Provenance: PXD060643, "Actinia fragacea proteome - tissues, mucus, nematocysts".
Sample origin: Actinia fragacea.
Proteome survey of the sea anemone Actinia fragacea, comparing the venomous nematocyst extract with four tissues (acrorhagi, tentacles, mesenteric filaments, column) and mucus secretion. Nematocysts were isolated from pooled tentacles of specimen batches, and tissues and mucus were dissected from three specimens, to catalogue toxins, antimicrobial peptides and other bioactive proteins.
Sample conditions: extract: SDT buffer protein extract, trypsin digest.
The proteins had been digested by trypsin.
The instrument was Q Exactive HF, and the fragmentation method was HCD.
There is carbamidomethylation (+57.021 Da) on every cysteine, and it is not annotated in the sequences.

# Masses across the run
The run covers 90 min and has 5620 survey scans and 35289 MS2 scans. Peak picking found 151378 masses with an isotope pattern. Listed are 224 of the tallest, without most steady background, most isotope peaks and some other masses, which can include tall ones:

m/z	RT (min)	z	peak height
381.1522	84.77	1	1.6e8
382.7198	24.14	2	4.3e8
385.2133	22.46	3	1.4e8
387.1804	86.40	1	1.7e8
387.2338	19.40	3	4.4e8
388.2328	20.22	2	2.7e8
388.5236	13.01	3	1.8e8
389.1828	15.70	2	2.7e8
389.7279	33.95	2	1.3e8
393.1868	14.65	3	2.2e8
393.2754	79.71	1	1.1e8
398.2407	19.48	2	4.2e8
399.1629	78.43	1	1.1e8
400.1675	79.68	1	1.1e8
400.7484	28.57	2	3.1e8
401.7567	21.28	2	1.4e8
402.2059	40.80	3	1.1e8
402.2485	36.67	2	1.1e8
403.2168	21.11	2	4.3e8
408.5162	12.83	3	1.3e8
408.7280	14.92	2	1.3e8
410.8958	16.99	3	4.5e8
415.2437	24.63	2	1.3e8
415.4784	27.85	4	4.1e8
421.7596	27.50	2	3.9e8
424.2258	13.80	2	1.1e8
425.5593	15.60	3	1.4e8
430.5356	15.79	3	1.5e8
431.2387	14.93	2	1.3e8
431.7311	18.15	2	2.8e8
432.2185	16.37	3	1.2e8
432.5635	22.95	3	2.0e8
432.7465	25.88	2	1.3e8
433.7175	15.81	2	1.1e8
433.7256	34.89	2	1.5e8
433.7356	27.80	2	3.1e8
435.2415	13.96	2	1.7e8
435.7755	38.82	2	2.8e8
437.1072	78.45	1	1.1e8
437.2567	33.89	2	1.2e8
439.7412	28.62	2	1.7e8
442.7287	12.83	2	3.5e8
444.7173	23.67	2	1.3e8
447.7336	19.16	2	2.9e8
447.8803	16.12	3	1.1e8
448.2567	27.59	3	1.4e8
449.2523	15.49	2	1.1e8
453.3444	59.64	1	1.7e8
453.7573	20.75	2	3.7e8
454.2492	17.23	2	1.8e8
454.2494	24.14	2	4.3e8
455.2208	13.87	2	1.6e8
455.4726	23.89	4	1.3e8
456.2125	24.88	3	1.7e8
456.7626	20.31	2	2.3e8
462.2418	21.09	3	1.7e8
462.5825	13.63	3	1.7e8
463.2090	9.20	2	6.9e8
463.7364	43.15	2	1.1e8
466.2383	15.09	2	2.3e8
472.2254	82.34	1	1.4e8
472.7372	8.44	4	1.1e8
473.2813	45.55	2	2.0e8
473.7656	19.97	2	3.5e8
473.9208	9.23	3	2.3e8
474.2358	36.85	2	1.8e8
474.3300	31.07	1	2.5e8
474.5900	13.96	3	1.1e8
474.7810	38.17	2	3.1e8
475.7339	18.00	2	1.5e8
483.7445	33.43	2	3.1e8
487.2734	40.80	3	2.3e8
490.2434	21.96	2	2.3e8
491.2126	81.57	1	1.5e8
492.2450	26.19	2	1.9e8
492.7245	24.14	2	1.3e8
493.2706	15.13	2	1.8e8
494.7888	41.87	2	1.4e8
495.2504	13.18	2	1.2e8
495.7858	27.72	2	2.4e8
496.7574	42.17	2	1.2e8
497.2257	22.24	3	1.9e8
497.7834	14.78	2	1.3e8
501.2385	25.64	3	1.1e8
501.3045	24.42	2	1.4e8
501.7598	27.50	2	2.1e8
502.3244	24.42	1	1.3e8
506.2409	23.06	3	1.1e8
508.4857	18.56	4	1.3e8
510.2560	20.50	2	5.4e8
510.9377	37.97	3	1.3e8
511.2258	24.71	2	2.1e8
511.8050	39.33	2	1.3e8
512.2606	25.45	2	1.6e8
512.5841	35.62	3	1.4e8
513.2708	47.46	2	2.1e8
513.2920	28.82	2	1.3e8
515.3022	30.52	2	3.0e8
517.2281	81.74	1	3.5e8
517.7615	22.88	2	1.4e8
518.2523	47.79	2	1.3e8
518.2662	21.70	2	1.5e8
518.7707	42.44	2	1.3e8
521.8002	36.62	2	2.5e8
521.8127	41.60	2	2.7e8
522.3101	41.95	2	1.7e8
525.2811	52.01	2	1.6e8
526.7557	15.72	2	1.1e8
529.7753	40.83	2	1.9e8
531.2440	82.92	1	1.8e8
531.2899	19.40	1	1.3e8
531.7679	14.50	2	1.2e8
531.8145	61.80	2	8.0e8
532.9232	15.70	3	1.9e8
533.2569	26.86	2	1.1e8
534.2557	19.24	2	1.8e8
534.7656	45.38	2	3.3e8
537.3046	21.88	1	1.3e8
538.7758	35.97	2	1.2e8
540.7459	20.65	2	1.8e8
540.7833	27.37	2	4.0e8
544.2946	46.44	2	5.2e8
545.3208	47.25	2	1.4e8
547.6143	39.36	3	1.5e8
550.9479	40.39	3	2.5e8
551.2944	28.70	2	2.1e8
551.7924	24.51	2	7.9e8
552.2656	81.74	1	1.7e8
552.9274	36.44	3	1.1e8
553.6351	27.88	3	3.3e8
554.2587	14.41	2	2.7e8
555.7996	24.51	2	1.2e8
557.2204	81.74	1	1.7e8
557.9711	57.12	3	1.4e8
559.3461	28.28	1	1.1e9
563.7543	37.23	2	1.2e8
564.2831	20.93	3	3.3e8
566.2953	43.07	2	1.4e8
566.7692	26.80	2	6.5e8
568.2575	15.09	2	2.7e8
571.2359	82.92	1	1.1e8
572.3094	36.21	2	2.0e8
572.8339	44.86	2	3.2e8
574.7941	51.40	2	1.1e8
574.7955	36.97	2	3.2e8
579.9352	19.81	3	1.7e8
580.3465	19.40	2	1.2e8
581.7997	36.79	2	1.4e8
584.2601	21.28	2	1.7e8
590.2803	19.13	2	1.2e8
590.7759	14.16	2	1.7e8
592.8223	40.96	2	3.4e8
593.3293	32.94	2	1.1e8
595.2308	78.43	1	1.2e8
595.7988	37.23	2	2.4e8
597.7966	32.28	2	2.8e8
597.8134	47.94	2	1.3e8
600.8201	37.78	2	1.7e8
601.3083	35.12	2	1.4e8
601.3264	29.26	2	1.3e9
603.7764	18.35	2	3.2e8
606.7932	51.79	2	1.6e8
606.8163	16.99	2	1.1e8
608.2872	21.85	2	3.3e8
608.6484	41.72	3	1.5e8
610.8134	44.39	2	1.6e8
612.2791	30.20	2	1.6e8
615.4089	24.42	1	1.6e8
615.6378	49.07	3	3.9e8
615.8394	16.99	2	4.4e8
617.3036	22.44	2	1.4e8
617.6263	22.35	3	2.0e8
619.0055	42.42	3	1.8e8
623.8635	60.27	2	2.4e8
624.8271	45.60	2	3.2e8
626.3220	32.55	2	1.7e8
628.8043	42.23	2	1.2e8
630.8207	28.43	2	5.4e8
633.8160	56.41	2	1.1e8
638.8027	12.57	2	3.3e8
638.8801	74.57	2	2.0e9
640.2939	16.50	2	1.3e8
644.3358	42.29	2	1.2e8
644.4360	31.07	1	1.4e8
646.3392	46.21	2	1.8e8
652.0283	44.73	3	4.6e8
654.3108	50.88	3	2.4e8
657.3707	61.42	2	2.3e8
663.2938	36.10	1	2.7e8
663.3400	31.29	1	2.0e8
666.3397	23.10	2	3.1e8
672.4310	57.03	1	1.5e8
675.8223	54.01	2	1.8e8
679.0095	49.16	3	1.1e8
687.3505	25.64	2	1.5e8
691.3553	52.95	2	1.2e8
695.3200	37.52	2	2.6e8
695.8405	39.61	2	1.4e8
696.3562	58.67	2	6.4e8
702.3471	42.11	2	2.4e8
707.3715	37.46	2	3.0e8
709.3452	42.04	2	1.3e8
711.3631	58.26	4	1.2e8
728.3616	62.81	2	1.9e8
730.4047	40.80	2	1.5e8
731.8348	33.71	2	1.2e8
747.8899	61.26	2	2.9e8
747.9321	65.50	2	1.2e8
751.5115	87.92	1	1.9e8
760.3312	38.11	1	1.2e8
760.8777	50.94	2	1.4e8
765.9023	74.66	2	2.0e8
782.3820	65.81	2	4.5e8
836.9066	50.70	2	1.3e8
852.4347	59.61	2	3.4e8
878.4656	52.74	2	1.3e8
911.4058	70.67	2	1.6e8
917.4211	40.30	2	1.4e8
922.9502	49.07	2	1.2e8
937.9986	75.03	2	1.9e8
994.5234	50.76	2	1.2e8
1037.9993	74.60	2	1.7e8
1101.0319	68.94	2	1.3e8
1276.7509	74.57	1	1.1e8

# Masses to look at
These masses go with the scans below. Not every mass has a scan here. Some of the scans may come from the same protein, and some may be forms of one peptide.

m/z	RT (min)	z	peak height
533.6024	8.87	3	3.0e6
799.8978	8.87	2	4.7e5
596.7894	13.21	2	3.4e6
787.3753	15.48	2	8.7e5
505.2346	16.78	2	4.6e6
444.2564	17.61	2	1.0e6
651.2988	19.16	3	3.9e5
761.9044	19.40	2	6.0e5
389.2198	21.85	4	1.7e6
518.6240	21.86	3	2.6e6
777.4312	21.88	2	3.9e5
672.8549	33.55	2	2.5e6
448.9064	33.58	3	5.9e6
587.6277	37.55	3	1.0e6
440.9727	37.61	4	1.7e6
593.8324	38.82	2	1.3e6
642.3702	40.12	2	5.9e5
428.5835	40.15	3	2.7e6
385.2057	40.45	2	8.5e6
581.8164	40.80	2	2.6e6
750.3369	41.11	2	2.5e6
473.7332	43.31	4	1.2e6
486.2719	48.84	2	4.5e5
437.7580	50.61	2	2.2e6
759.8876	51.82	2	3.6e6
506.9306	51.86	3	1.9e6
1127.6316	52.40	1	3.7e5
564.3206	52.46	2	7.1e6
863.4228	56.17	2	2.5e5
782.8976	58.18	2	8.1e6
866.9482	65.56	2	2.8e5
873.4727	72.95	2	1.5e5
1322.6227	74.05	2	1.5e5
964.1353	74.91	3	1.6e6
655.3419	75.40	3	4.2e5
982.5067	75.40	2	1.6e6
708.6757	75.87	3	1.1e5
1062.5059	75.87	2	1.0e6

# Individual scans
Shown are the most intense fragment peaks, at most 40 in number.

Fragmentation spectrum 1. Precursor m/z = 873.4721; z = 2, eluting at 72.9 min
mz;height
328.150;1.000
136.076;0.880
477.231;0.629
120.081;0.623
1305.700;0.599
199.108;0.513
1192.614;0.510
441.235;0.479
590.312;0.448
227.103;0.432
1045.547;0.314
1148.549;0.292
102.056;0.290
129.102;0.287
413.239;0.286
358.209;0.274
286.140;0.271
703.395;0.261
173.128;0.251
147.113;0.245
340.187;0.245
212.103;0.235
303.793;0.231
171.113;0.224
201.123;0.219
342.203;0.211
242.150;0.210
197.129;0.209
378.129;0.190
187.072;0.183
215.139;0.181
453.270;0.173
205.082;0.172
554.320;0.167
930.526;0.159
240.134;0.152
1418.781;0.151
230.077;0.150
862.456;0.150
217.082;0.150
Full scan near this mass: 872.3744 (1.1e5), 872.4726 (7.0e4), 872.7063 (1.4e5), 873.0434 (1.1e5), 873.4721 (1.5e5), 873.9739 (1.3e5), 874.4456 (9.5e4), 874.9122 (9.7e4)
Explained peaks: b3 at 328.15, y4 at 477.23, imm. F at 120.08, y11 at 1305.70, b2 at 199.11, y10 at 1192.61, b4 at 441.24, y5 at 590.31, int(PE) at 227.10, y9 at 1045.55, imm. E at 102.06, y1-H2O at 129.10, a4 at 413.24, y6 at 703.40, y1 at 147.11, int(PEI) at 340.19, a2 at 171.11, int(IT-H2O) at 197.13, int(IT) at 215.14, int(PEIL) at 453.27, b5 at 554.32, y8 at 930.53, y12 at 1418.78, int(DN) at 230.08
First choice: TPEILFDNIIITNDK
Match probability: 0.99
Protein: Calnexin-like (LOC116292589, A0A6P8HHA9, Actinia tenebrosa)

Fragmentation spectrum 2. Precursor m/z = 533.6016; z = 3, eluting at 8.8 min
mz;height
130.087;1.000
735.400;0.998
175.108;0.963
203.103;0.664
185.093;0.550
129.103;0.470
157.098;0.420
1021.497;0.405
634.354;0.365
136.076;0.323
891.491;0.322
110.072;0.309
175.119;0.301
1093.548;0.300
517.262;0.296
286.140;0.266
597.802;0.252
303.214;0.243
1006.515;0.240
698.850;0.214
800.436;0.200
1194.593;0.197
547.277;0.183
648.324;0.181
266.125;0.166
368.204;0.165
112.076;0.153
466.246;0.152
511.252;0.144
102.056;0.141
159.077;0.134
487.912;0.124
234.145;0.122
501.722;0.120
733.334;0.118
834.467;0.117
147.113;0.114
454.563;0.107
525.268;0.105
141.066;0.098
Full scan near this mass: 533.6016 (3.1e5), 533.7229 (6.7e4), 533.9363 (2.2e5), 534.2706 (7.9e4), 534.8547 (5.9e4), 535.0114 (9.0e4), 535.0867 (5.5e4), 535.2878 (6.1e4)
Explained peaks: y6 at 735.40, a2 at 175.11, b2 at 203.10, b2-H2O at 185.09, int(GV-CO) at 129.10, int(GV) at 157.10, y5 at 634.35, y8 at 891.49, y1 at 175.12, y10 at 1093.55, b3-H2O at 286.14, y11++ at 597.80, y2 at 303.21, y9 at 1006.52, y13++ at 698.85, y11 at 1194.59, y10++ at 547.28, y12++ at 648.32, y6++ at 368.20, imm. E at 102.06, y7 at 834.47
First choice: TTTTTSDGVTTTEKR
Match probability: 0.99
Protein: Microtubule-associated protein 1B-like (LOC116297751, A0A6P8IAZ9, Actinia tenebrosa)

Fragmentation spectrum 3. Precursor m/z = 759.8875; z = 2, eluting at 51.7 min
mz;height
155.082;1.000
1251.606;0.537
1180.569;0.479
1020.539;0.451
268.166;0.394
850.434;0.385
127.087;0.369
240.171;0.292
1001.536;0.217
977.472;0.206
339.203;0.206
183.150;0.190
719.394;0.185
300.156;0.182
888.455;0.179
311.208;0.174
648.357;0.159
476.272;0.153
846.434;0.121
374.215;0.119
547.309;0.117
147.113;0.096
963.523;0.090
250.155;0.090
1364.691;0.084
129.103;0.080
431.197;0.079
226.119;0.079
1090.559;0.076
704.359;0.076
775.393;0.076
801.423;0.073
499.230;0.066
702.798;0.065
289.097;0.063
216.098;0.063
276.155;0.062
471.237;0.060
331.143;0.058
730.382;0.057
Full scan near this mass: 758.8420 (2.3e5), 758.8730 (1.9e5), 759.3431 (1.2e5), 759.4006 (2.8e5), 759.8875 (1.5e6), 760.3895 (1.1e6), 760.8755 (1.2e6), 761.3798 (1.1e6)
Explained peaks: b2 at 155.08, y12 at 1251.61, y11 at 1180.57, y10 at 1020.54, b3 at 268.17, y8 at 850.43, a2 at 127.09, a3 at 240.17, b4 at 339.20, y7 at 719.39, a4 at 311.21, y6 at 648.36, y4 at 476.27, y5 at 547.31, y1 at 147.11, y9 at 963.52, b3-H2O at 250.16, y13 at 1364.69, y1-H2O at 129.10, b5 at 499.23, int(ACG) at 289.10, y2 at 276.16, a5 at 471.24, int(CGI) at 331.14
First choice: GPIACGIMATASLEK
Match probability: 0.99
Protein: cathepsin X (LOC116298646, A0A6P8I3A7, Actinia tenebrosa)
Probable second peptide in the scan: ALDMIMAASGEQVGK, 2+, precursor 760.88. Ions: b3 at 300.16, b4 at 431.20, y7 at 704.36, y8 at 775.39, y9 at 846.43, y10 at 977.47, y11 at 1090.56

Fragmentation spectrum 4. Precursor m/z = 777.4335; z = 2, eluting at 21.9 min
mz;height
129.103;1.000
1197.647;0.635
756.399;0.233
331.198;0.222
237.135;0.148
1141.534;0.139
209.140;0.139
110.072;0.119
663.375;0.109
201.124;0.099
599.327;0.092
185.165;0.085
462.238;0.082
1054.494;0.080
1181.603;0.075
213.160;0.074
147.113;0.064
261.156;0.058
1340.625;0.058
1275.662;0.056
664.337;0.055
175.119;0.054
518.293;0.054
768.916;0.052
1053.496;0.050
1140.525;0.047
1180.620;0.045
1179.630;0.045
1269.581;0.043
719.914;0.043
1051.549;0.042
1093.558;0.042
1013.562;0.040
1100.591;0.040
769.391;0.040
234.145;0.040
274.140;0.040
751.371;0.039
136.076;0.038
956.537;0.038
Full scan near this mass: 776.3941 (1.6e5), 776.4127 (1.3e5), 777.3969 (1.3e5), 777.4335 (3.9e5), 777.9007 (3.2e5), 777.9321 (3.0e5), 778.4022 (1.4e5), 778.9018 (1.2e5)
Explained peaks: y1-H2O at 129.10, y11 at 1197.65, y12++ at 663.38, a2 at 201.12, y11++ at 599.33, y1 at 147.11, y2 at 261.16, y4 at 518.29, precursor-NH3++ at 768.92, y11-NH3 at 1180.62, y11-H2O at 1179.63, y13++ at 719.91, y9 at 1013.56, y10 at 1100.59, y8 at 956.54
First choice: DLKPSGPILDKENK
Match probability: 0.99
Protein: Uncharacterized protein LOC116294664 isoform X1 (LOC116294664, A0A6P8HZX9, Actinia tenebrosa)
Probable second peptide in the scan: VIAQSGSSASPYTGAR, 2+, precursor 776.39. Ions: y1 at 175.12, b2 at 213.16, y6 at 664.34, y7 at 751.37, y11 at 1053.50, y12 at 1140.53

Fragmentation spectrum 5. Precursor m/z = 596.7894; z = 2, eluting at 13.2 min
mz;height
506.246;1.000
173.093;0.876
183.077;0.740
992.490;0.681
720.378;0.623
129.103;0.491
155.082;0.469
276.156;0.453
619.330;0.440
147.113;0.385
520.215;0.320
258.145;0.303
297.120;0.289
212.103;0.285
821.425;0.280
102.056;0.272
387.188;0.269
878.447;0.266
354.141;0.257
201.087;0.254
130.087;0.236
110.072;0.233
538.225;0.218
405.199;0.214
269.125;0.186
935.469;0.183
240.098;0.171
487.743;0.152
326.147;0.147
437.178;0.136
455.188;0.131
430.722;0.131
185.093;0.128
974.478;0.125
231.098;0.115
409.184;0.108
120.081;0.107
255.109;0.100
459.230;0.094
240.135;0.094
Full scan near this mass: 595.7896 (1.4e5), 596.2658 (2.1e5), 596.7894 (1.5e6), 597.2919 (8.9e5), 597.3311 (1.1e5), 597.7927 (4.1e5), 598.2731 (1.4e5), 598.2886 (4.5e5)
Explained peaks: y4 at 506.25, a2 at 173.09, b2-H2O at 183.08, y10 at 992.49, y6 at 720.38, y1-H2O at 129.10, y2 at 276.16, y5 at 619.33, y1 at 147.11, y2-H2O at 258.15, b4-H2O at 297.12, y7 at 821.43, a1 at 102.06, y3-H2O at 387.19, y8 at 878.45, b5-H2O at 354.14, b2 at 201.09, y1-NH3 at 130.09, y3 at 405.20, y9 at 935.47, b3-H2O at 240.10, y10-H2O++ at 487.74, b6-H2O at 455.19, y8-H2O++ at 430.72, y10-H2O at 974.48, int(TE) at 231.10, y9-H2O++ at 459.23
First choice: EAGGGTTITEEK
Match probability: 0.99
Protein: Microtubule-associated protein 1B-like (LOC116297751, A0A6P8IAZ9, Actinia tenebrosa)

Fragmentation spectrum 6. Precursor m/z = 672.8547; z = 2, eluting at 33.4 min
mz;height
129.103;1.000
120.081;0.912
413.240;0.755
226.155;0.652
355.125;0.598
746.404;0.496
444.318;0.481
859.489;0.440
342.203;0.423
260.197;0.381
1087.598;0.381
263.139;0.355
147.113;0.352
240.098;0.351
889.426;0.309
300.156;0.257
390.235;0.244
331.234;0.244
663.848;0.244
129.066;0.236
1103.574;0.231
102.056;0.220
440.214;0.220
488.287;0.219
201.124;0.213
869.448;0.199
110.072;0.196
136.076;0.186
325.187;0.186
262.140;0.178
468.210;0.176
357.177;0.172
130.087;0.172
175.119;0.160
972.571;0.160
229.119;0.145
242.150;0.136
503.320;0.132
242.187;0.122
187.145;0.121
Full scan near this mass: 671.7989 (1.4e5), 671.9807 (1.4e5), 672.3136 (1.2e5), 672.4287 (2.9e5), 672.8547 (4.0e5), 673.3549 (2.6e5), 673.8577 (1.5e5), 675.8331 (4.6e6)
Explained peaks: y1-H2O at 129.10, b3-H2O at 355.13, y6 at 746.40, y7 at 859.49, int(DLI) at 342.20, y9 at 1087.60, y1 at 147.11, b2-H2O at 240.10, y3 at 390.24, precursor-H2O++ at 663.85, a1 at 102.06, y2 at 262.14, b4-H2O at 468.21, int(QDL) at 357.18, y1-NH3 at 130.09, y8 at 972.57, y4 at 503.32
First choice: EQDLINEIKDK
Match probability: 0.99
Protein: Eukaryotic translation initiation factor 5A (LOC116291404, A0A6P8HHL6, Actinia tenebrosa)

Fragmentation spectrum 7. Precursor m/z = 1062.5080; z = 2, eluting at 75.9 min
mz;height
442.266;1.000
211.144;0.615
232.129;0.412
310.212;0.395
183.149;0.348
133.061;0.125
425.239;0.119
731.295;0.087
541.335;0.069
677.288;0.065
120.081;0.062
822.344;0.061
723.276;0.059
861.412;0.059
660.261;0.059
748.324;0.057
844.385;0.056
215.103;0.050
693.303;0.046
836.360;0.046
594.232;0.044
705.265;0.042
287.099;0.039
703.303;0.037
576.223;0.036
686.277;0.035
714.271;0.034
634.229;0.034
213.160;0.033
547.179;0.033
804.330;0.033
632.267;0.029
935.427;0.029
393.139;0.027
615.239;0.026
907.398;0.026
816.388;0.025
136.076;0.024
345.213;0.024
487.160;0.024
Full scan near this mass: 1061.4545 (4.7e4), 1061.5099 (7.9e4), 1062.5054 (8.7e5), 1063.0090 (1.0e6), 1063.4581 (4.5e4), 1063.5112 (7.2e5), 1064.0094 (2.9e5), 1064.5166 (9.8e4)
Explained peaks: y4 at 442.27, int(PI) at 211.14, y2 at 232.13, int(VPI) at 310.21, int(PI-CO) at 183.15, y1 at 133.06, y4-NH3 at 425.24, b7-NH3 at 731.30, y5 at 541.34, b6 at 677.29, imm. F at 120.08, b8 at 861.41, b6-NH3 at 660.26, b7 at 748.32, b8-NH3 at 844.39, y2-NH3 at 215.10, b3 at 287.10, int(IV) at 213.16, b5-NH3 at 547.18, int(NDY) at 393.14, imm. Y at 136.08, y3 at 345.21
First choice: GNDYNLAIESGCAFAVPIVN
Match probability: 0.90
Protein: cathepsin X (LOC116298646, A0A6P8I3A7, Actinia tenebrosa)

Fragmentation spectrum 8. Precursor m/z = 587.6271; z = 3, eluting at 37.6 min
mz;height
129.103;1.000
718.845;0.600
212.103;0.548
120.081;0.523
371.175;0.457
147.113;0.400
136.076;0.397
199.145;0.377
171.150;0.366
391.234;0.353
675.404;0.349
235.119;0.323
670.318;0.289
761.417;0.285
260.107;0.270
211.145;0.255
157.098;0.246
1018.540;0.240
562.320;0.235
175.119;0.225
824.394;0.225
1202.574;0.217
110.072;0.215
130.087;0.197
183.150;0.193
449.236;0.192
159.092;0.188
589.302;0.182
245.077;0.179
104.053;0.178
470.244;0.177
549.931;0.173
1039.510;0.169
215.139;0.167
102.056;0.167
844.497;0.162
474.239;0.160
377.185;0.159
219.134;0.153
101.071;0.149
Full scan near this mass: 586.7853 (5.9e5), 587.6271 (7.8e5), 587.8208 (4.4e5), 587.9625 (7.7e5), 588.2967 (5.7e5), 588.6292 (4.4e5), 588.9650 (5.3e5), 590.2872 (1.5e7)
Explained peaks: y1-H2O at 129.10, y11++ at 718.85, imm. F at 120.08, y1 at 147.11, imm. Y at 136.08, y3 at 391.23, y10++ at 670.32, b2 at 211.15, y13++ at 824.39, y9 at 1202.57, imm. H at 110.07, y1-NH3 at 130.09, a2 at 183.15, y13+++ at 549.93, y8 at 1039.51, imm. E at 102.06
First choice: IPNPHYFEDKEPFK
Match probability: 0.99
Protein: Calnexin-like (LOC116292589, A0A6P8HHA9, Actinia tenebrosa)

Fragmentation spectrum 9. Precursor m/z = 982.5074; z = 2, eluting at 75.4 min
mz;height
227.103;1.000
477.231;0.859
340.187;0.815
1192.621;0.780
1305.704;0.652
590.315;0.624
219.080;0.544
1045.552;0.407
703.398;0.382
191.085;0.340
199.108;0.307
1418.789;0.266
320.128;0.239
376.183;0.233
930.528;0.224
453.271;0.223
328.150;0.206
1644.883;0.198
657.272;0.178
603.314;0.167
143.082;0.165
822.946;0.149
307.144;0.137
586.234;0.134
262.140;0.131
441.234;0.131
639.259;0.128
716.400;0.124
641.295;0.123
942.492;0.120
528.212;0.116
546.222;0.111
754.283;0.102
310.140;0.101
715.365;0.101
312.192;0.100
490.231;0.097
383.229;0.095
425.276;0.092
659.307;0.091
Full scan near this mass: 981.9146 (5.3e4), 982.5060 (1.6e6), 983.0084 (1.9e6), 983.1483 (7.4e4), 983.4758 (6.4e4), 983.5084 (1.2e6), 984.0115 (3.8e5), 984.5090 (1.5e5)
Relative to scan 1, the neutral mass is about 218.07 Da heavier. Recurring here: that scan's y4, y5, y6, y8, y9, y10, y11 and y12. Moved by the same mass: scan 1's b3 to 546.22 (b5 here), b4 to 659.31 (b6 here).
Explained peaks: int(PE) at 227.10, y4 at 477.23, int(PEI) at 340.19, y10 at 1192.62, y11 at 1305.70, y5 at 590.32, b2 at 219.08, y9 at 1045.55, y6 at 703.40, a2 at 191.09, int(TP) at 199.11, y12 at 1418.79, b3 at 320.13, y3 at 376.18, y8 at 930.53, int(PEIL) at 453.27, int(TPE) at 328.15, y14 at 1644.88, y14++ at 822.95, y2 at 262.14, int(TPEI) at 441.23, b6-H2O at 641.30, b5-H2O at 528.21, b5 at 546.22, int(TPE-H2O) at 310.14, int(PEILFD) at 715.37, int(LFDN) at 490.23, b6 at 659.31
First choice: SMTPEILFDNIIITNDK
Match probability: 0.99
Protein: Calnexin-like (LOC116292589, A0A6P8HHA9, Actinia tenebrosa)

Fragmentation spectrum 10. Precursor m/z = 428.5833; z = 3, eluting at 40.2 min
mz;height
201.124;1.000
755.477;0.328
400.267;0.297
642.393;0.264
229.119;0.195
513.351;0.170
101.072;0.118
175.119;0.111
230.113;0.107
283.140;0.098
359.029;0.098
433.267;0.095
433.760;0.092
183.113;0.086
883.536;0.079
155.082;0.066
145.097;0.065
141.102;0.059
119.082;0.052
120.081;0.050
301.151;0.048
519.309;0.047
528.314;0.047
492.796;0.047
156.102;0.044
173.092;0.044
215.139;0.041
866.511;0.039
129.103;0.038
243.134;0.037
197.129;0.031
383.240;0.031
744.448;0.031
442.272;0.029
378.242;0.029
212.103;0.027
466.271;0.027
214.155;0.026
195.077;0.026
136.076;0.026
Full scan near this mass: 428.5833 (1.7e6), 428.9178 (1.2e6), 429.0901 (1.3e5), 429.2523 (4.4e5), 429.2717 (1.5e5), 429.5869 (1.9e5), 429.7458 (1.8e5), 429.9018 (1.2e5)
Explained peaks: a2 at 201.12, y6 at 755.48, y3 at 400.27, y5 at 642.39, b2 at 229.12, y4 at 513.35, imm. Q at 101.07, y1 at 175.12, int(TQ) at 230.11, int(ATQ-H2O) at 283.14, y7-H2O++ at 433.27, y7-NH3++ at 433.76, y7 at 883.54, int(AT-H2O) at 155.08, int(AT-CO) at 145.10, int(ATQ) at 301.15, y9-H2O++ at 519.31, y9++ at 528.31, y8++ at 492.80, int(AT) at 173.09, int(LE-CO) at 215.14, y7-NH3 at 866.51, int(LE) at 243.13, y3-NH3 at 383.24, y7++ at 442.27, y6++ at 378.24, int(TQ-H2O) at 212.10
First choice: DLATQLEIPKR
Match probability: 0.99
Protein: Uncharacterized protein LOC116294664 isoform X1 (LOC116294664, A0A6P8HZX9, Actinia tenebrosa)

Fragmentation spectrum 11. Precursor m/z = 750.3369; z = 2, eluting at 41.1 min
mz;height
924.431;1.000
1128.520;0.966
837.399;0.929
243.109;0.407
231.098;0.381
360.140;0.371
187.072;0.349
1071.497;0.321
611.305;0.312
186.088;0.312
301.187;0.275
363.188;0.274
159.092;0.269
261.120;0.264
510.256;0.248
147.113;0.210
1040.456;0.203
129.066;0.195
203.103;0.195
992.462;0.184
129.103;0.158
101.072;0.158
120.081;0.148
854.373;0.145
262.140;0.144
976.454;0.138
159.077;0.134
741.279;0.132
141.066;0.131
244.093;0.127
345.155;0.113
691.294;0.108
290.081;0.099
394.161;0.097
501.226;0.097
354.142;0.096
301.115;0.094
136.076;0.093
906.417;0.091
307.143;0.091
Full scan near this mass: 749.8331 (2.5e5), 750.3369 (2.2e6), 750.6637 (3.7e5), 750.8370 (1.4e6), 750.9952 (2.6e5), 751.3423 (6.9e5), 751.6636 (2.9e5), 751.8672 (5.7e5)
Explained peaks: y8 at 924.43, y10 at 1128.52, y7 at 837.40, int(GQG) at 243.11, int(ET) at 231.10, b2 at 187.07, y9 at 1071.50, y5 at 611.31, int(GQ) at 186.09, y3 at 363.19, y4 at 510.26, y1 at 147.11, int(ET-CO) at 203.10, y1-H2O at 129.10, imm. Q at 101.07, imm. F at 120.08, y2 at 262.14, a2 at 159.08, b3 at 244.09, int(PETFTD) at 691.29, b4-H2O at 354.14, int(DGQ) at 301.12, y8-H2O at 906.42
First choice: ADGQGFSPETFTDK
Match probability: 0.99
Protein: Calnexin-like (LOC116292589, A0A6P8HHA9, Actinia tenebrosa)

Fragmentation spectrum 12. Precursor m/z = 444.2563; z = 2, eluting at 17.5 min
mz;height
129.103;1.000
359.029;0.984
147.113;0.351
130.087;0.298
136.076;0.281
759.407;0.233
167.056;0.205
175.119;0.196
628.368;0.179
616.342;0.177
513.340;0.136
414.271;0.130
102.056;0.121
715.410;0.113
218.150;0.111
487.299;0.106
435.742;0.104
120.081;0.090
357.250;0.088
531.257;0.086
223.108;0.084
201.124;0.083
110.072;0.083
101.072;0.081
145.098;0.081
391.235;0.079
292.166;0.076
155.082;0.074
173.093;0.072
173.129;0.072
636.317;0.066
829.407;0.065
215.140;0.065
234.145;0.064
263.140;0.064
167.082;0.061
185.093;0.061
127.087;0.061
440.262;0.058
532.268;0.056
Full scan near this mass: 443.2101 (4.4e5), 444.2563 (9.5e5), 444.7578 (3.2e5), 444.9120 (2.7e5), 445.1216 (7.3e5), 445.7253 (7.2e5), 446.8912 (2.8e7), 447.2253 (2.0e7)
Explained peaks: a2 at 129.10, y1 at 147.11, y1-NH3 at 130.09, precursor-NH3++ at 435.74, y3 at 357.25, b5 at 531.26
First choice: VGTICLPK
Match probability: 0.45
Alternative assignments: TAVPVCIK [0.10]; something else [0.45]
More than one peptide fits the precursor and some of the fragments.
Protein: Chymotrypsinogen A-like (LOC116308146, A0A6P8J9F5, Actinia tenebrosa), if the peptide is right

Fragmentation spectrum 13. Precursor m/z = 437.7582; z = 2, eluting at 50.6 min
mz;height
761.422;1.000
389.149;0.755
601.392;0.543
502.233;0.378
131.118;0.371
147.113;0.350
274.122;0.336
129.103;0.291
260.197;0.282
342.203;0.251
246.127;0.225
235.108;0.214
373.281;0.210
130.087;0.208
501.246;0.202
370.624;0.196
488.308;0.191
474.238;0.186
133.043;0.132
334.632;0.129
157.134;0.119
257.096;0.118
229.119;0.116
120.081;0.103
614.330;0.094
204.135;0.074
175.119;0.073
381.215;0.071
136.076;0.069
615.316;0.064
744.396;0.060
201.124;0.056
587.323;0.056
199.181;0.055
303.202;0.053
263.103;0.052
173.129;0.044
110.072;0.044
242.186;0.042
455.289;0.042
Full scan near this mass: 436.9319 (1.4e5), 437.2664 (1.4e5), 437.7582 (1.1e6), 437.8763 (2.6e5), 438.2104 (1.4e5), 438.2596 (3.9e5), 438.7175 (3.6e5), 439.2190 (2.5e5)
Explained peaks: y6 at 761.42, int(CLD) at 389.15, y5 at 601.39, b4 at 502.23, y1 at 147.11, b2 at 274.12, y1-H2O at 129.10, y2 at 260.20, int(LDI) at 342.20, a2 at 246.13, y3 at 373.28, y1-NH3 at 130.09, y4 at 488.31, a4 at 474.24, imm. C(cam) at 133.04, int(LD) at 229.12, y6++ at 381.22, b5 at 615.32, y6-NH3 at 744.40, int(LD-CO) at 201.12, a5 at 587.32, y2-H2O at 242.19, int(LDIL) at 455.29
First choice: ICLDILK
Match probability: 0.90
Alternative assignments: ICLDIIK [0.05]
Leucine and isoleucine cannot be told apart here.
Protein: Ubiquitin-conjugating enzyme E2 N (LOC116301426, A0A6P8IHZ7, Actinia tenebrosa)

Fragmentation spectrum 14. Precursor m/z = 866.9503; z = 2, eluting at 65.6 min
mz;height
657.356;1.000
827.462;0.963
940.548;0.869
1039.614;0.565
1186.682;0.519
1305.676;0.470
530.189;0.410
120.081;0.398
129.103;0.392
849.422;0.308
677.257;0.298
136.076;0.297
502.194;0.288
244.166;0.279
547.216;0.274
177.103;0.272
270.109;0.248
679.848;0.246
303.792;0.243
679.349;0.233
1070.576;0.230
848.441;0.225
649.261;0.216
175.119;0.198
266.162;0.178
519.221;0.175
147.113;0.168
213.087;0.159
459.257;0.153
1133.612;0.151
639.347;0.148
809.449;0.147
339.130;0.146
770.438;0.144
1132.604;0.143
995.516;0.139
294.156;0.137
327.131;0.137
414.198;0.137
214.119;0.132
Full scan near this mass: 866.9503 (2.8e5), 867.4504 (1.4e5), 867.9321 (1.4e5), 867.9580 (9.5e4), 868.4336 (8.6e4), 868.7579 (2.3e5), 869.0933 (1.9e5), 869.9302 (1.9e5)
Explained peaks: y7 at 657.36, y9 at 827.46, y10 at 940.55, y11 at 1039.61, y12 at 1186.68, b5-NH3 at 530.19, imm. F at 120.08, y1-H2O at 129.10, b6-NH3 at 677.26, imm. Y at 136.08, y2 at 244.17, b5 at 547.22, b3 at 270.11, a5 at 519.22, y1 at 147.11, int(PD) at 213.09, y5 at 459.26, y7-H2O at 639.35, y9-H2O at 809.45, y8 at 770.44, int(PDN) at 327.13, int(PTGGT) at 414.20
First choice: GPDNYFVLGLPTGGTPK
Match probability: 0.99
Protein: Glucosamine-6-phosphate isomerase (LOC116307094, A0A6P8J7L0, Actinia tenebrosa)

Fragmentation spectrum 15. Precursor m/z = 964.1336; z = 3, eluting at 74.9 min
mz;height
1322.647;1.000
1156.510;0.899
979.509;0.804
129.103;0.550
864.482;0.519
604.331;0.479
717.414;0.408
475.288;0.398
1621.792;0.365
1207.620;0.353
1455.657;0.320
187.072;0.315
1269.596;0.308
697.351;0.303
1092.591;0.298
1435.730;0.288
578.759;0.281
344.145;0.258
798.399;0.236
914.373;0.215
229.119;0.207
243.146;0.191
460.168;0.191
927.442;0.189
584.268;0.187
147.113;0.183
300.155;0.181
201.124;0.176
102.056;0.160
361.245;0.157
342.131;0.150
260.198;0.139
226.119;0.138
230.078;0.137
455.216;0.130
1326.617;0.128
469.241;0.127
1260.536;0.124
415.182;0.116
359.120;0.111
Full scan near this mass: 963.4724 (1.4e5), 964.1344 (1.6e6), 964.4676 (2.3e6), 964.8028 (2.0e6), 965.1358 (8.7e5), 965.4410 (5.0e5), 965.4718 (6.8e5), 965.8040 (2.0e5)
Explained peaks: y11 at 1322.65, b10 at 1156.51, y8 at 979.51, y1-H2O at 129.10, y7 at 864.48, y5 at 604.33, y6 at 717.41, y4 at 475.29, y14 at 1621.79, y10 at 1207.62, b13 at 1455.66, int(GE) at 187.07, b11 at 1269.60, b6 at 697.35, y9 at 1092.59, y12 at 1435.73, b10++ at 578.76, int(IDD) at 344.15, b7 at 798.40, int(DL) at 229.12, b2 at 243.15, int(TEND) at 460.17, b8 at 927.44, b5 at 584.27, y1 at 147.11, int(IGE) at 300.16, int(DL-CO) at 201.12, imm. E at 102.06, y3 at 361.25, int(PED) at 342.13, y2 at 260.20, b2-NH3 at 226.12, int(ND) at 230.08, b8-H2O++ at 455.22, b12 at 1326.62, b4 at 469.24, int(DIGE) at 415.18, int(END) at 359.12
First choice: KNPEDLTENDIGEIDDLDFLENTLK
Match probability: 0.99
Protein: Microtubule-associated protein 1B-like (LOC116297751, A0A6P8IAZ9, Actinia tenebrosa)

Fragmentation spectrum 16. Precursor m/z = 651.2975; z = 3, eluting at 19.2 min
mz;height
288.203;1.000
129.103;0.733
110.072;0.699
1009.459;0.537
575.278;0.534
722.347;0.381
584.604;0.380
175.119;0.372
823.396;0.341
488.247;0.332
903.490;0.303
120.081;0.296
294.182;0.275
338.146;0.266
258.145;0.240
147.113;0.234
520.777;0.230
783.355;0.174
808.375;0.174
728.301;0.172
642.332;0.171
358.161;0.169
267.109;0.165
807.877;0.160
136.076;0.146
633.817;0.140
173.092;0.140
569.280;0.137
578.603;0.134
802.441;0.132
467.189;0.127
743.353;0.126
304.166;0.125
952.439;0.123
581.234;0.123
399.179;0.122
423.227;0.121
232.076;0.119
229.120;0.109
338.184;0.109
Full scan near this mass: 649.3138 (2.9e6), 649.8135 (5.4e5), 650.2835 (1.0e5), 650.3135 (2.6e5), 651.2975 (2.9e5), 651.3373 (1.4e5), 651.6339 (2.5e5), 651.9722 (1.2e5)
Explained peaks: imm. H at 110.07, y9 at 1009.46, y5 at 575.28, y6 at 722.35, y15+++ at 584.60, y1 at 175.12, y7 at 823.40, y4 at 488.25, imm. F at 120.08, b3 at 338.15, y14++ isotope at 808.38, b6 at 728.30, int(EH) at 267.11, y14++ at 807.88, a2 at 173.09, y10++ at 569.28, b4 at 467.19, y13++ at 743.35, y8 at 952.44, b5 at 581.23
First choice: AEHENFSKGETFSPSER
Match probability: 0.99
Protein: Uncharacterized protein LOC116294664 isoform X1 (LOC116294664, A0A6P8HZX9, Actinia tenebrosa)

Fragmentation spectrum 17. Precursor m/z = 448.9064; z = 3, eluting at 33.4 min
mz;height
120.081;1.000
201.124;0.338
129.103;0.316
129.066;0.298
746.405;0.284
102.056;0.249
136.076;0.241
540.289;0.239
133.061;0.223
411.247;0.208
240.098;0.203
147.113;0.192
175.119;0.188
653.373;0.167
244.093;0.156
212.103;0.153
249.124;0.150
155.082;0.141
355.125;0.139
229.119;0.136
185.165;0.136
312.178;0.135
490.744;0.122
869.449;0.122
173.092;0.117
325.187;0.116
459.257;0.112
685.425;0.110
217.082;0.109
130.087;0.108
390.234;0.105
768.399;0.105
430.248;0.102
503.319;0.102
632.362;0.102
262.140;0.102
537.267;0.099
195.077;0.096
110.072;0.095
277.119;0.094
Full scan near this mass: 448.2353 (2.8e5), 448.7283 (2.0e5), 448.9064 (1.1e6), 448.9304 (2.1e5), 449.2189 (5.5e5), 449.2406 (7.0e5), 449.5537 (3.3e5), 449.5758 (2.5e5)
The same neutral mass as scan 6, in a different charge state and at about the same time. Shared peaks include that scan's y1, y2, y3, y4 and y6.
Explained peaks: y1-H2O at 129.10, y6 at 746.41, a1 at 102.06, b2-H2O at 240.10, y1 at 147.11, b3-H2O at 355.13, y1-NH3 at 130.09, y3 at 390.23, y7++ at 430.25, y4 at 503.32, y5 at 632.36, y2 at 262.14
First choice: EQDLINEIKDK
Match probability: 0.99
Protein: Eukaryotic translation initiation factor 5A (LOC116291404, A0A6P8HHL6, Actinia tenebrosa)

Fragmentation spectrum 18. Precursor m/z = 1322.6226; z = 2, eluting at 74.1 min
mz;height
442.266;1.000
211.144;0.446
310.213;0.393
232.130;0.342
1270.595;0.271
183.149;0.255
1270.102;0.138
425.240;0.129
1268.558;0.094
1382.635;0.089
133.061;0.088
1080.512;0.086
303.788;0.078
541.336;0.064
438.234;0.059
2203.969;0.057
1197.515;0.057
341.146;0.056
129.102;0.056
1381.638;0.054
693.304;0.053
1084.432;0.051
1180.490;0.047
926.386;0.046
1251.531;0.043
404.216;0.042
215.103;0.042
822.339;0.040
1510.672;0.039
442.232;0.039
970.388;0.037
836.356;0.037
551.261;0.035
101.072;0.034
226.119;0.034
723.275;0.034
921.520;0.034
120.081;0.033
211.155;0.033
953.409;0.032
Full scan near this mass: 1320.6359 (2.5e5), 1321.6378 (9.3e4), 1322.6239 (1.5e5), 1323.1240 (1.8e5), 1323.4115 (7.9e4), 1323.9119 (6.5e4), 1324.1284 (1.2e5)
Relative to scan 7, the neutral mass is about 520.23 Da heavier. Shared peaks include that scan's y1, y2, y4 and y5. Moved by the same mass: scan 7's b6 to 1197.52 (b11 here), b7 to 1268.56 (b12 here), b8 to 1381.64 (b13 here).
Explained peaks: y4 at 442.27, int(PI) at 211.14, int(VPI) at 310.21, y2 at 232.13, int(PI-CO) at 183.15, y4-NH3 at 425.24, b12 at 1268.56, b13 isotope at 1382.64, y1 at 133.06, y5 at 541.34, b11 at 1197.52, b13 at 1381.64, b10 at 1084.43, b11-NH3 at 1180.49, b12-NH3 at 1251.53, y2-NH3 at 215.10, b14 at 1510.67, b9 at 970.39, imm. F at 120.08
First choice: YDGGKGNDYNLAIESGCAFAVPIVN
Match probability: 0.90
Protein: cathepsin X (LOC116298646, A0A6P8I3A7, Actinia tenebrosa)

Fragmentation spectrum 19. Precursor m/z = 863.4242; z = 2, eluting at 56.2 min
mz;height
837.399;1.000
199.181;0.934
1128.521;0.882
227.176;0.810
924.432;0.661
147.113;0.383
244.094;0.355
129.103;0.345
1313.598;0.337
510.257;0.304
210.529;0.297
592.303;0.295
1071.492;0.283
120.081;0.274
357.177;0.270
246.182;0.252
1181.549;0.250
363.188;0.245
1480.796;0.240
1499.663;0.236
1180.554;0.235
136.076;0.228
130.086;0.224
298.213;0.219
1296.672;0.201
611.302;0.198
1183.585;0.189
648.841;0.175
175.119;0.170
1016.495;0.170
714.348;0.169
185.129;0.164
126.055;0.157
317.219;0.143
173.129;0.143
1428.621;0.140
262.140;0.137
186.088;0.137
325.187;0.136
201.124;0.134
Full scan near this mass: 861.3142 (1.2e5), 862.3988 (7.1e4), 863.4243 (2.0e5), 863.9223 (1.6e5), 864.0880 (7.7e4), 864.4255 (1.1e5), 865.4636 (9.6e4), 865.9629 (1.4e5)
Against scan 11, the neutral mass is about 226.17 Da heavier. Recurring here: that scan's y2, y3, y4, y5, y7, y8, y9 and y10.
Explained peaks: y7 at 837.40, a2 at 199.18, y10 at 1128.52, b2 at 227.18, y8 at 924.43, y1 at 147.11, int(ADG) at 244.09, y1-H2O at 129.10, y12 at 1313.60, y4 at 510.26, y9 at 1071.49, imm. F at 120.08, int(LADG) at 357.18, y3 at 363.19, y14 at 1499.66, y1-NH3 at 130.09, b3 at 298.21, y5 at 611.30, int(LA) at 185.13, y13 at 1428.62, y2 at 262.14, int(GQ) at 186.09
First choice: LLADGQGFSPETFTDK
Match probability: 0.99
Protein: Calnexin-like (LOC116292589, A0A6P8HHA9, Actinia tenebrosa)

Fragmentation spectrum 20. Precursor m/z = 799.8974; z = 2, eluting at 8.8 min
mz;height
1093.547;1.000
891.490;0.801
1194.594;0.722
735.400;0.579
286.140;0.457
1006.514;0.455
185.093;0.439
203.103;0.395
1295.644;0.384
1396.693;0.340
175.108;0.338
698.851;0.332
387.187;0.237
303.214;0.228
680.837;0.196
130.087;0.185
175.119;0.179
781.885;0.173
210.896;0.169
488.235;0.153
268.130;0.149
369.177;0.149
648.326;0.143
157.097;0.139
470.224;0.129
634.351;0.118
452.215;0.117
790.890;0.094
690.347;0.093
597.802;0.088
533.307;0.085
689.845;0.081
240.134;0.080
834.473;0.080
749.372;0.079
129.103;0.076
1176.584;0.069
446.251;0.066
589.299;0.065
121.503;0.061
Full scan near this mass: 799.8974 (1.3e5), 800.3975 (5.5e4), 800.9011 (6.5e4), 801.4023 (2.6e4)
Same neutral mass as scan 2, at another charge and at about the same time. The peaks in common include scan 2's y7, y8, y9, y10, y11, y11++, y12++ and y13++.
Explained peaks: y10 at 1093.55, y8 at 891.49, y11 at 1194.59, y6 at 735.40, b3-H2O at 286.14, y9 at 1006.51, b2-H2O at 185.09, b2 at 203.10, y12 at 1295.64, y13 at 1396.69, a2 at 175.11, y13++ at 698.85, b4-H2O at 387.19, y2 at 303.21, y1 at 175.12, b5-H2O at 488.24, y12++ at 648.33, int(GV) at 157.10, y5 at 634.35, precursor-H2O++ at 790.89, y13-H2O++ isotope at 690.35, y11++ at 597.80, y4 at 533.31, y13-H2O++ at 689.85, y7 at 834.47, y14++ at 749.37, int(GV-CO) at 129.10, y11-H2O at 1176.58, y8++ at 446.25
First choice: TTTTTSDGVTTTEKR
Match probability: 0.99
Protein: Microtubule-associated protein 1B-like (LOC116297751, A0A6P8IAZ9, Actinia tenebrosa)

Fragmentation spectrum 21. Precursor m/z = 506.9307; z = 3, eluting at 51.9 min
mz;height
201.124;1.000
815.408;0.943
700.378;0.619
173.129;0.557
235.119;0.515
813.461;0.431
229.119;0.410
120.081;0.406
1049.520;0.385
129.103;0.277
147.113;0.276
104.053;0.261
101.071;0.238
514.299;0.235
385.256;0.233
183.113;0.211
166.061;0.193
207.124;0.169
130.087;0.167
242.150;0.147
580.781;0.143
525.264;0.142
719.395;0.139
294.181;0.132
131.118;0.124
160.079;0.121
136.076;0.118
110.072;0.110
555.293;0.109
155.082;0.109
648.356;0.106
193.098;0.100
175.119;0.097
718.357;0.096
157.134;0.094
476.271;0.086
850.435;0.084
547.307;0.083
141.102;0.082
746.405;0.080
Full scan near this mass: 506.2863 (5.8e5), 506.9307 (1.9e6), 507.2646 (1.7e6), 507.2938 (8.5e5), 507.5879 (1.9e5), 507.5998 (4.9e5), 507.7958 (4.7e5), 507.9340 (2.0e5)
The same neutral mass as scan 3, in a different charge state and at about the same time. The peaks in common include that scan's b2, y1, y4, y5, y6, y7 and y8.
Explained peaks: y1-H2O at 129.10, y1 at 147.11, imm. M at 104.05, y1-NH3 at 130.09, y7 at 719.40, b2 at 155.08, y6 at 648.36, y4 at 476.27, y8 at 850.44, y5 at 547.31
First choice: GPIACGIMATASLEK
Match probability: 0.90
Protein: cathepsin X (LOC116298646, A0A6P8I3A7, Actinia tenebrosa)

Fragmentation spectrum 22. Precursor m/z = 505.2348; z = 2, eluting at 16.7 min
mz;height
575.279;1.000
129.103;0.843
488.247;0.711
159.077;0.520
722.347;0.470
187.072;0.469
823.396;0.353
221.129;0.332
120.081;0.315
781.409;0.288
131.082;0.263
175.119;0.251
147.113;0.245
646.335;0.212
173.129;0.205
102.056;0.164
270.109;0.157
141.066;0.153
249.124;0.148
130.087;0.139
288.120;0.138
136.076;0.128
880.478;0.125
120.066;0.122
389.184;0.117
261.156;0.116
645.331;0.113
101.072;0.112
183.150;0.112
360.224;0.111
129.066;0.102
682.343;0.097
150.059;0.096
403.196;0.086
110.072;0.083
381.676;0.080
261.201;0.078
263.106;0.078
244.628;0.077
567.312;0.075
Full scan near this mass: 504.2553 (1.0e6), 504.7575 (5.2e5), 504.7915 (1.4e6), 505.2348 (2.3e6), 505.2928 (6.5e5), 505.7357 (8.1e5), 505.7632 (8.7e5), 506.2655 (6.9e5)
Against scan 16, the neutral mass is about 942.42 Da lighter. Recurring here: that scan's y1, y4, y5, y6 and y7.
Explained peaks: y5 at 575.28, y4 at 488.25, a2 at 159.08, y6 at 722.35, b2 at 187.07, y7 at 823.40, int(TF-CO) at 221.13, imm. F at 120.08, y1 at 175.12, imm. E at 102.06, b3-H2O at 270.11, int(TF) at 249.12, b3 at 288.12, y7-H2O++ at 403.20, y4++ at 244.63
First choice: GETFSPSER
Match probability: 0.99
Protein: Uncharacterized protein LOC116294664 isoform X1 (LOC116294664, A0A6P8HZX9, Actinia tenebrosa)
Probable second peptide in the scan: KVVDFTTAK, 2+, precursor 504.79. Ions: y1 at 147.11, y5 at 567.31, y6 at 682.34, y7 at 781.41, y8 at 880.48

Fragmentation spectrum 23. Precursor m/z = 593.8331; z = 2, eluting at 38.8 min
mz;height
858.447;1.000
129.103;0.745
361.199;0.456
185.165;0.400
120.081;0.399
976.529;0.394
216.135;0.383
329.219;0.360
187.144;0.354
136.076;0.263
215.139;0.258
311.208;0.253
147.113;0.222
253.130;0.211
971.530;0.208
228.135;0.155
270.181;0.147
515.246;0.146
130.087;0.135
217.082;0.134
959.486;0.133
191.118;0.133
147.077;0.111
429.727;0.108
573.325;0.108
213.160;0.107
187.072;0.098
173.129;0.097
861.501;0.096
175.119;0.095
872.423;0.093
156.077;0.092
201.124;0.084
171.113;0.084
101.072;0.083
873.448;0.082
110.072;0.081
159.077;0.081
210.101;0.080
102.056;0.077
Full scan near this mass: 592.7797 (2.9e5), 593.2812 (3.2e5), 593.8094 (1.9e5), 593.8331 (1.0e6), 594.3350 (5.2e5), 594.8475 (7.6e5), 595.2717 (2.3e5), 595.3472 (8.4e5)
Explained peaks: y7 at 858.45, y2 at 361.20, b2 at 216.14, b3 at 329.22, b3-H2O at 311.21, y8 at 971.53, y7++ at 429.73, y1 at 175.12
First choice: SKLPTALDWR
Match probability: 0.65
Alternative assignments: something else [0.35]
Protein: cathepsin X (LOC116298646, A0A6P8I3A7, Actinia tenebrosa), if the peptide is right

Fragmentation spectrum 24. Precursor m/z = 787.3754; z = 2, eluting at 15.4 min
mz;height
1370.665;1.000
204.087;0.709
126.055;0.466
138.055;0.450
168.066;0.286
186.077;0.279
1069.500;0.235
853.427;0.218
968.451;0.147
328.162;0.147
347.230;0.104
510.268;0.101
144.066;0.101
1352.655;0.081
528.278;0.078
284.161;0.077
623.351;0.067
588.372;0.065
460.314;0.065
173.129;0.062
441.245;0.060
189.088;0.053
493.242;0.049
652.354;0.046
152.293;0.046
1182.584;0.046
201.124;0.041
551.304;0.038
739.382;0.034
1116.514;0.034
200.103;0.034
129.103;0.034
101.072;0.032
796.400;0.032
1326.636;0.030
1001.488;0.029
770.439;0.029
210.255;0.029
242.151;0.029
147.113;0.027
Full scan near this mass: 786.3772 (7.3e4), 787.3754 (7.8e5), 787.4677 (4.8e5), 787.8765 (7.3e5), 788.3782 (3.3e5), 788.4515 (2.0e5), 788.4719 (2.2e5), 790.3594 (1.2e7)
Explained peaks: Y0 at 1370.67, ox HexNAc at 204.09, ox HexNAc fragment at 138.06, ox HexNAc-2H2O at 168.07, ox HexNAc-H2O at 186.08, y11 at 1069.50, y9 at 853.43, y10 at 968.45, ox HexNAc fragment at 144.07, b3-H2O at 284.16, int(SI-CO) at 173.13, b2 at 189.09, y6 at 652.35, y12 at 1182.58, int(SI) at 201.12, y5 at 551.30, y7 at 739.38, y1-H2O at 129.10, y8 at 796.40, y1 at 147.11
First choice: TSITDGGSTTTTTK with O-linked sugar of composition HexNAc1 (+203.079 Da) (unlocalised)
Match probability: 0.90
Protein: Microtubule-associated protein 1B-like (LOC116297751, A0A6P8IAZ9, Actinia tenebrosa)

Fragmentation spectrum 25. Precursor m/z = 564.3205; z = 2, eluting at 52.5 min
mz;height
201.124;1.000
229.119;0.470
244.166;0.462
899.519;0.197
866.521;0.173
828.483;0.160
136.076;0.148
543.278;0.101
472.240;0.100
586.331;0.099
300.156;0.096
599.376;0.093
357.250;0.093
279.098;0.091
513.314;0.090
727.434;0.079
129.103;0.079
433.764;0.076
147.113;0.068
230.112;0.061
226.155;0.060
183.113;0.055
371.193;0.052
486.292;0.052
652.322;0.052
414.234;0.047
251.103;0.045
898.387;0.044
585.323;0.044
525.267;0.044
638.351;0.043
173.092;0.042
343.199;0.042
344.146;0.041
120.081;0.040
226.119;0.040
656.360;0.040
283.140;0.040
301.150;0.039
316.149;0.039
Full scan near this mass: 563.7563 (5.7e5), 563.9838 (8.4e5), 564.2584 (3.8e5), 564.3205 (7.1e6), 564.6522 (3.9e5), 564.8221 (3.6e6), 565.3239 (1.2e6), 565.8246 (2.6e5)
Compared with scan 10, the neutral mass is about 156.10 Da lighter. Shared peaks include scan 10's b2. Moved by the same mass: that scan's y3 to 244.17 (y2 here), y4 to 357.25 (y3 here), y5 to 486.29 (y4 here), y6 to 599.38 (y5 here), y7 to 727.43 (y6 here).
Explained peaks: a2 at 201.12, b2 at 229.12, y2 at 244.17, y8 at 899.52, y7 at 828.48, int(TQLE) at 472.24, b3 at 300.16, y5 at 599.38, y3 at 357.25, y6 at 727.43, y1-H2O at 129.10, y1 at 147.11, int(TQ) at 230.11, y2-H2O at 226.16, int(QLE) at 371.19, y4 at 486.29, int(LATQ) at 414.23, int(AT) at 173.09, int(TQL) at 343.20, int(ATQ-H2O) at 283.14, int(ATQ) at 301.15
First choice: DLATQLEIPK
Match probability: 0.99
Protein: Uncharacterized protein LOC116294664 isoform X1 (LOC116294664, A0A6P8HZX9, Actinia tenebrosa)

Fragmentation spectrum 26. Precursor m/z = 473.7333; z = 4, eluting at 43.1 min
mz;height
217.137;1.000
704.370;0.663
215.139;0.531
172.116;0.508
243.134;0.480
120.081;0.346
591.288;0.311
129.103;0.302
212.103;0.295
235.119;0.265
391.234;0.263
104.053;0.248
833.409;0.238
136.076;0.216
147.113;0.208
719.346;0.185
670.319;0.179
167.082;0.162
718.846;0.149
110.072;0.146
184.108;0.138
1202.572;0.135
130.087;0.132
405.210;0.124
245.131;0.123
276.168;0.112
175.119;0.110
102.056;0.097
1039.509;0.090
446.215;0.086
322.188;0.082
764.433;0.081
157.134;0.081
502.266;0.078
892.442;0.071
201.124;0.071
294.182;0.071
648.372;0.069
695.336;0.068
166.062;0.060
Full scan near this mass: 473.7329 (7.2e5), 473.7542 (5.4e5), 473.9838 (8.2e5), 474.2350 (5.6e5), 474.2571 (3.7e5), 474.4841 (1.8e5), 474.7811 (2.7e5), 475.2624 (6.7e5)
Relative to scan 8, the neutral mass is about 131.04 Da heavier. Shared peaks include scan 8's y1, y3, y8, y9, y10++ and y11++.
Explained peaks: a2 at 217.14, imm. F at 120.08, y1-H2O at 129.10, int(PN) at 212.10, int(PH) at 235.12, y3 at 391.23, imm. M at 104.05, imm. Y at 136.08, y1 at 147.11, y11++ isotope at 719.35, y10++ at 670.32, y11++ at 718.85, imm. H at 110.07, int(PN-CO) at 184.11, y9 at 1202.57, y1-NH3 at 130.09, b2 at 245.13, imm. E at 102.06, y8 at 1039.51, int(PNPH) at 446.22, y4-H2O at 502.27, y7 at 892.44, y2 at 294.18, y5 at 648.37
First choice: MIPNPHYFEDKEPFK
Match probability: 0.99
Protein: Calnexin-like (LOC116292589, A0A6P8HHA9, Actinia tenebrosa)

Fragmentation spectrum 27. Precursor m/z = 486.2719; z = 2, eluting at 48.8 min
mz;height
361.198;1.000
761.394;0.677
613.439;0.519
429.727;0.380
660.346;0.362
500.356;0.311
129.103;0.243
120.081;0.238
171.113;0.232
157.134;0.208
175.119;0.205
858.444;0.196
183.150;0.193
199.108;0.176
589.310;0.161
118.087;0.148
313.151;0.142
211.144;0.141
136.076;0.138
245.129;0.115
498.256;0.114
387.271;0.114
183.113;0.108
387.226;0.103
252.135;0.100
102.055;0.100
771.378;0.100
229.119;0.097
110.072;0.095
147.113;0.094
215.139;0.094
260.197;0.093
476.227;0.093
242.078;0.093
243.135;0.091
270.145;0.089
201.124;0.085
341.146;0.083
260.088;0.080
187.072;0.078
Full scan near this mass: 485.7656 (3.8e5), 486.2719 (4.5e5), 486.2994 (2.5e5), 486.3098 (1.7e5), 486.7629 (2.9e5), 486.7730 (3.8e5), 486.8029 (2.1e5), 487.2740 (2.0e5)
Explained peaks: y2 at 361.20, y6 at 761.39, y7++ at 429.73, y5 at 660.35, int(PT-CO) at 171.11, y1 at 175.12, y7 at 858.44, a2 at 183.15, int(PT) at 199.11, y4 at 589.31, b2 at 211.14, int(PTALD) at 498.26, int(PTA-H2O) at 252.14, int(LD) at 229.12, y3 at 476.23, int(PTA) at 270.15, int(LD-CO) at 201.12
First choice: LPTALDWR
Match probability: 0.99
Protein: cathepsin X (LOC116298646, A0A6P8I3A7, Actinia tenebrosa)
Probable second peptide in the scan: GDSVILVLR, 2+, precursor 486.30. Ions: b3 at 260.09, y3 at 387.27, y4 at 500.36, y5 at 613.44

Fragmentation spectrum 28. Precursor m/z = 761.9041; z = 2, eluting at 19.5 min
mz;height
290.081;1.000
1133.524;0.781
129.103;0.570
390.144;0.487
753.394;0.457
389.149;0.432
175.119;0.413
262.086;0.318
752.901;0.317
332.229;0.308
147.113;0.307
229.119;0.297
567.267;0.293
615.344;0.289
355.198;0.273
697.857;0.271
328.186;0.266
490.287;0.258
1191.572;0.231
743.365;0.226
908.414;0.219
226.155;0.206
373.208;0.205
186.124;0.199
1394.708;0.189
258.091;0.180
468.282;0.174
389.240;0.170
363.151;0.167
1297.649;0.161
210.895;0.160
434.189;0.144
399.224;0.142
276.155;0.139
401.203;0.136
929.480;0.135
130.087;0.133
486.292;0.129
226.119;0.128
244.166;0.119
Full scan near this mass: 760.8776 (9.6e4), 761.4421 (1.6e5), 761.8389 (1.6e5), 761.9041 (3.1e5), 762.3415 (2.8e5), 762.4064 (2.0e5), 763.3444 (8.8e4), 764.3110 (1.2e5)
Explained peaks: no assignments
First choice: unassigned

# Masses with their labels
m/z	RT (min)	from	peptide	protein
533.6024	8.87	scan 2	TTTTTSDGVTTTEKR	Microtubule-associated protein 1B-like (A0A6P8IAZ9)
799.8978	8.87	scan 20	TTTTTSDGVTTTEKR	Microtubule-associated protein 1B-like (A0A6P8IAZ9)
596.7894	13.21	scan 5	EAGGGTTITEEK	Microtubule-associated protein 1B-like (A0A6P8IAZ9)
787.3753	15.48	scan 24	TSITDGGSTTTTTK and O-linked sugar of composition HexNAc1 (+203.079 Da), position not fixed by the fragments	Microtubule-associated protein 1B-like (A0A6P8IAZ9)
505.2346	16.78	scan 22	GETFSPSER	Uncharacterized protein LOC116294664 isoform X1 (A0A6P8HZX9)
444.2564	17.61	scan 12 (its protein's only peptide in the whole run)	VGTICLPK (only a guess)	Chymotrypsinogen A-like (A0A6P8J9F5), if the peptide is right (rests on one peptide)
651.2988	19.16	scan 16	AEHENFSKGETFSPSER	Uncharacterized protein LOC116294664 isoform X1 (A0A6P8HZX9)
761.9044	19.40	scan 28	unknown	-
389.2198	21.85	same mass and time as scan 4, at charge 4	DLKPSGPILDKENK	Uncharacterized protein LOC116294664 isoform X1 (A0A6P8HZX9)
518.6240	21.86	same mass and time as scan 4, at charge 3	DLKPSGPILDKENK	Uncharacterized protein LOC116294664 isoform X1 (A0A6P8HZX9)
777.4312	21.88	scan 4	DLKPSGPILDKENK	Uncharacterized protein LOC116294664 isoform X1 (A0A6P8HZX9)
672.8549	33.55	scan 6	EQDLINEIKDK	Eukaryotic translation initiation factor 5A (A0A6P8HHL6)
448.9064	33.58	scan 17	EQDLINEIKDK	Eukaryotic translation initiation factor 5A (A0A6P8HHL6)
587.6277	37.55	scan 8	IPNPHYFEDKEPFK	Calnexin-like (A0A6P8HHA9)
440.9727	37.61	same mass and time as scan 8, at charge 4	IPNPHYFEDKEPFK	Calnexin-like (A0A6P8HHA9)
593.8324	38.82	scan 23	SKLPTALDWR (uncertain)	cathepsin X (A0A6P8I3A7), if the peptide is right
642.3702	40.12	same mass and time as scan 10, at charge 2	DLATQLEIPKR	Uncharacterized protein LOC116294664 isoform X1 (A0A6P8HZX9)
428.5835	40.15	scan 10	DLATQLEIPKR	Uncharacterized protein LOC116294664 isoform X1 (A0A6P8HZX9)
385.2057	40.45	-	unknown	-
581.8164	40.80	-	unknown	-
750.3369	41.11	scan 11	ADGQGFSPETFTDK	Calnexin-like (A0A6P8HHA9)
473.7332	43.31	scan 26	MIPNPHYFEDKEPFK	Calnexin-like (A0A6P8HHA9)
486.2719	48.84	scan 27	LPTALDWR	cathepsin X (A0A6P8I3A7)
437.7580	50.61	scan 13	ICLDILK	Ubiquitin-conjugating enzyme E2 N (A0A6P8IHZ7)
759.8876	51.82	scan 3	GPIACGIMATASLEK	cathepsin X (A0A6P8I3A7)
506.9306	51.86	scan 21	GPIACGIMATASLEK	cathepsin X (A0A6P8I3A7)
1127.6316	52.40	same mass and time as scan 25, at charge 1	DLATQLEIPK	Uncharacterized protein LOC116294664 isoform X1 (A0A6P8HZX9)
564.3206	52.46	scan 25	DLATQLEIPK	Uncharacterized protein LOC116294664 isoform X1 (A0A6P8HZX9)
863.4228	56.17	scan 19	LLADGQGFSPETFTDK	Calnexin-like (A0A6P8HHA9)
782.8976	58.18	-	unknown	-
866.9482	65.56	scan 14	GPDNYFVLGLPTGGTPK	Glucosamine-6-phosphate isomerase (A0A6P8J7L0)
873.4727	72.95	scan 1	TPEILFDNIIITNDK	Calnexin-like (A0A6P8HHA9)
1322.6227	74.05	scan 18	YDGGKGNDYNLAIESGCAFAVPIVN	cathepsin X (A0A6P8I3A7)
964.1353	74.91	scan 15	KNPEDLTENDIGEIDDLDFLENTLK	Microtubule-associated protein 1B-like (A0A6P8IAZ9)
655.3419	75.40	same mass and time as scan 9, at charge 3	SMTPEILFDNIIITNDK	Calnexin-like (A0A6P8HHA9)
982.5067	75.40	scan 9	SMTPEILFDNIIITNDK	Calnexin-like (A0A6P8HHA9)
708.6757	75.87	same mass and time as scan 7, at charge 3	GNDYNLAIESGCAFAVPIVN	cathepsin X (A0A6P8I3A7)
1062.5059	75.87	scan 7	GNDYNLAIESGCAFAVPIVN	cathepsin X (A0A6P8I3A7)

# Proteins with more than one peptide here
- Scans 1, 8, 9, 11, 19 and 26: 6 peptides of Calnexin-like (LOC116292589, A0A6P8HHA9, Actinia tenebrosa). These scans cover residues 183-198, 416-430 and 443-459 of its 595 residues.
- Scans 2, 5, 15, 20 and 24: 4 peptides of Microtubule-associated protein 1B-like (LOC116297751, A0A6P8IAZ9, Actinia tenebrosa). These scans cover residues 59-73, 151-175 and 682-707 of its 908 residues.
- Scans 3, 7, 18, 21 and 27: 4 peptides of cathepsin X (LOC116298646, A0A6P8I3A7, Actinia tenebrosa). These scans cover residues 56-63, 204-218 and 274-298 of its 298 residues. Scan 23 may belong here too.
- Scans 4, 10, 16, 22 and 25: 5 peptides of Uncharacterized protein LOC116294664 isoform X1 (LOC116294664, A0A6P8HZX9, Actinia tenebrosa). These scans cover residues 187-200, 343-359 and 433-443 of its 626 residues.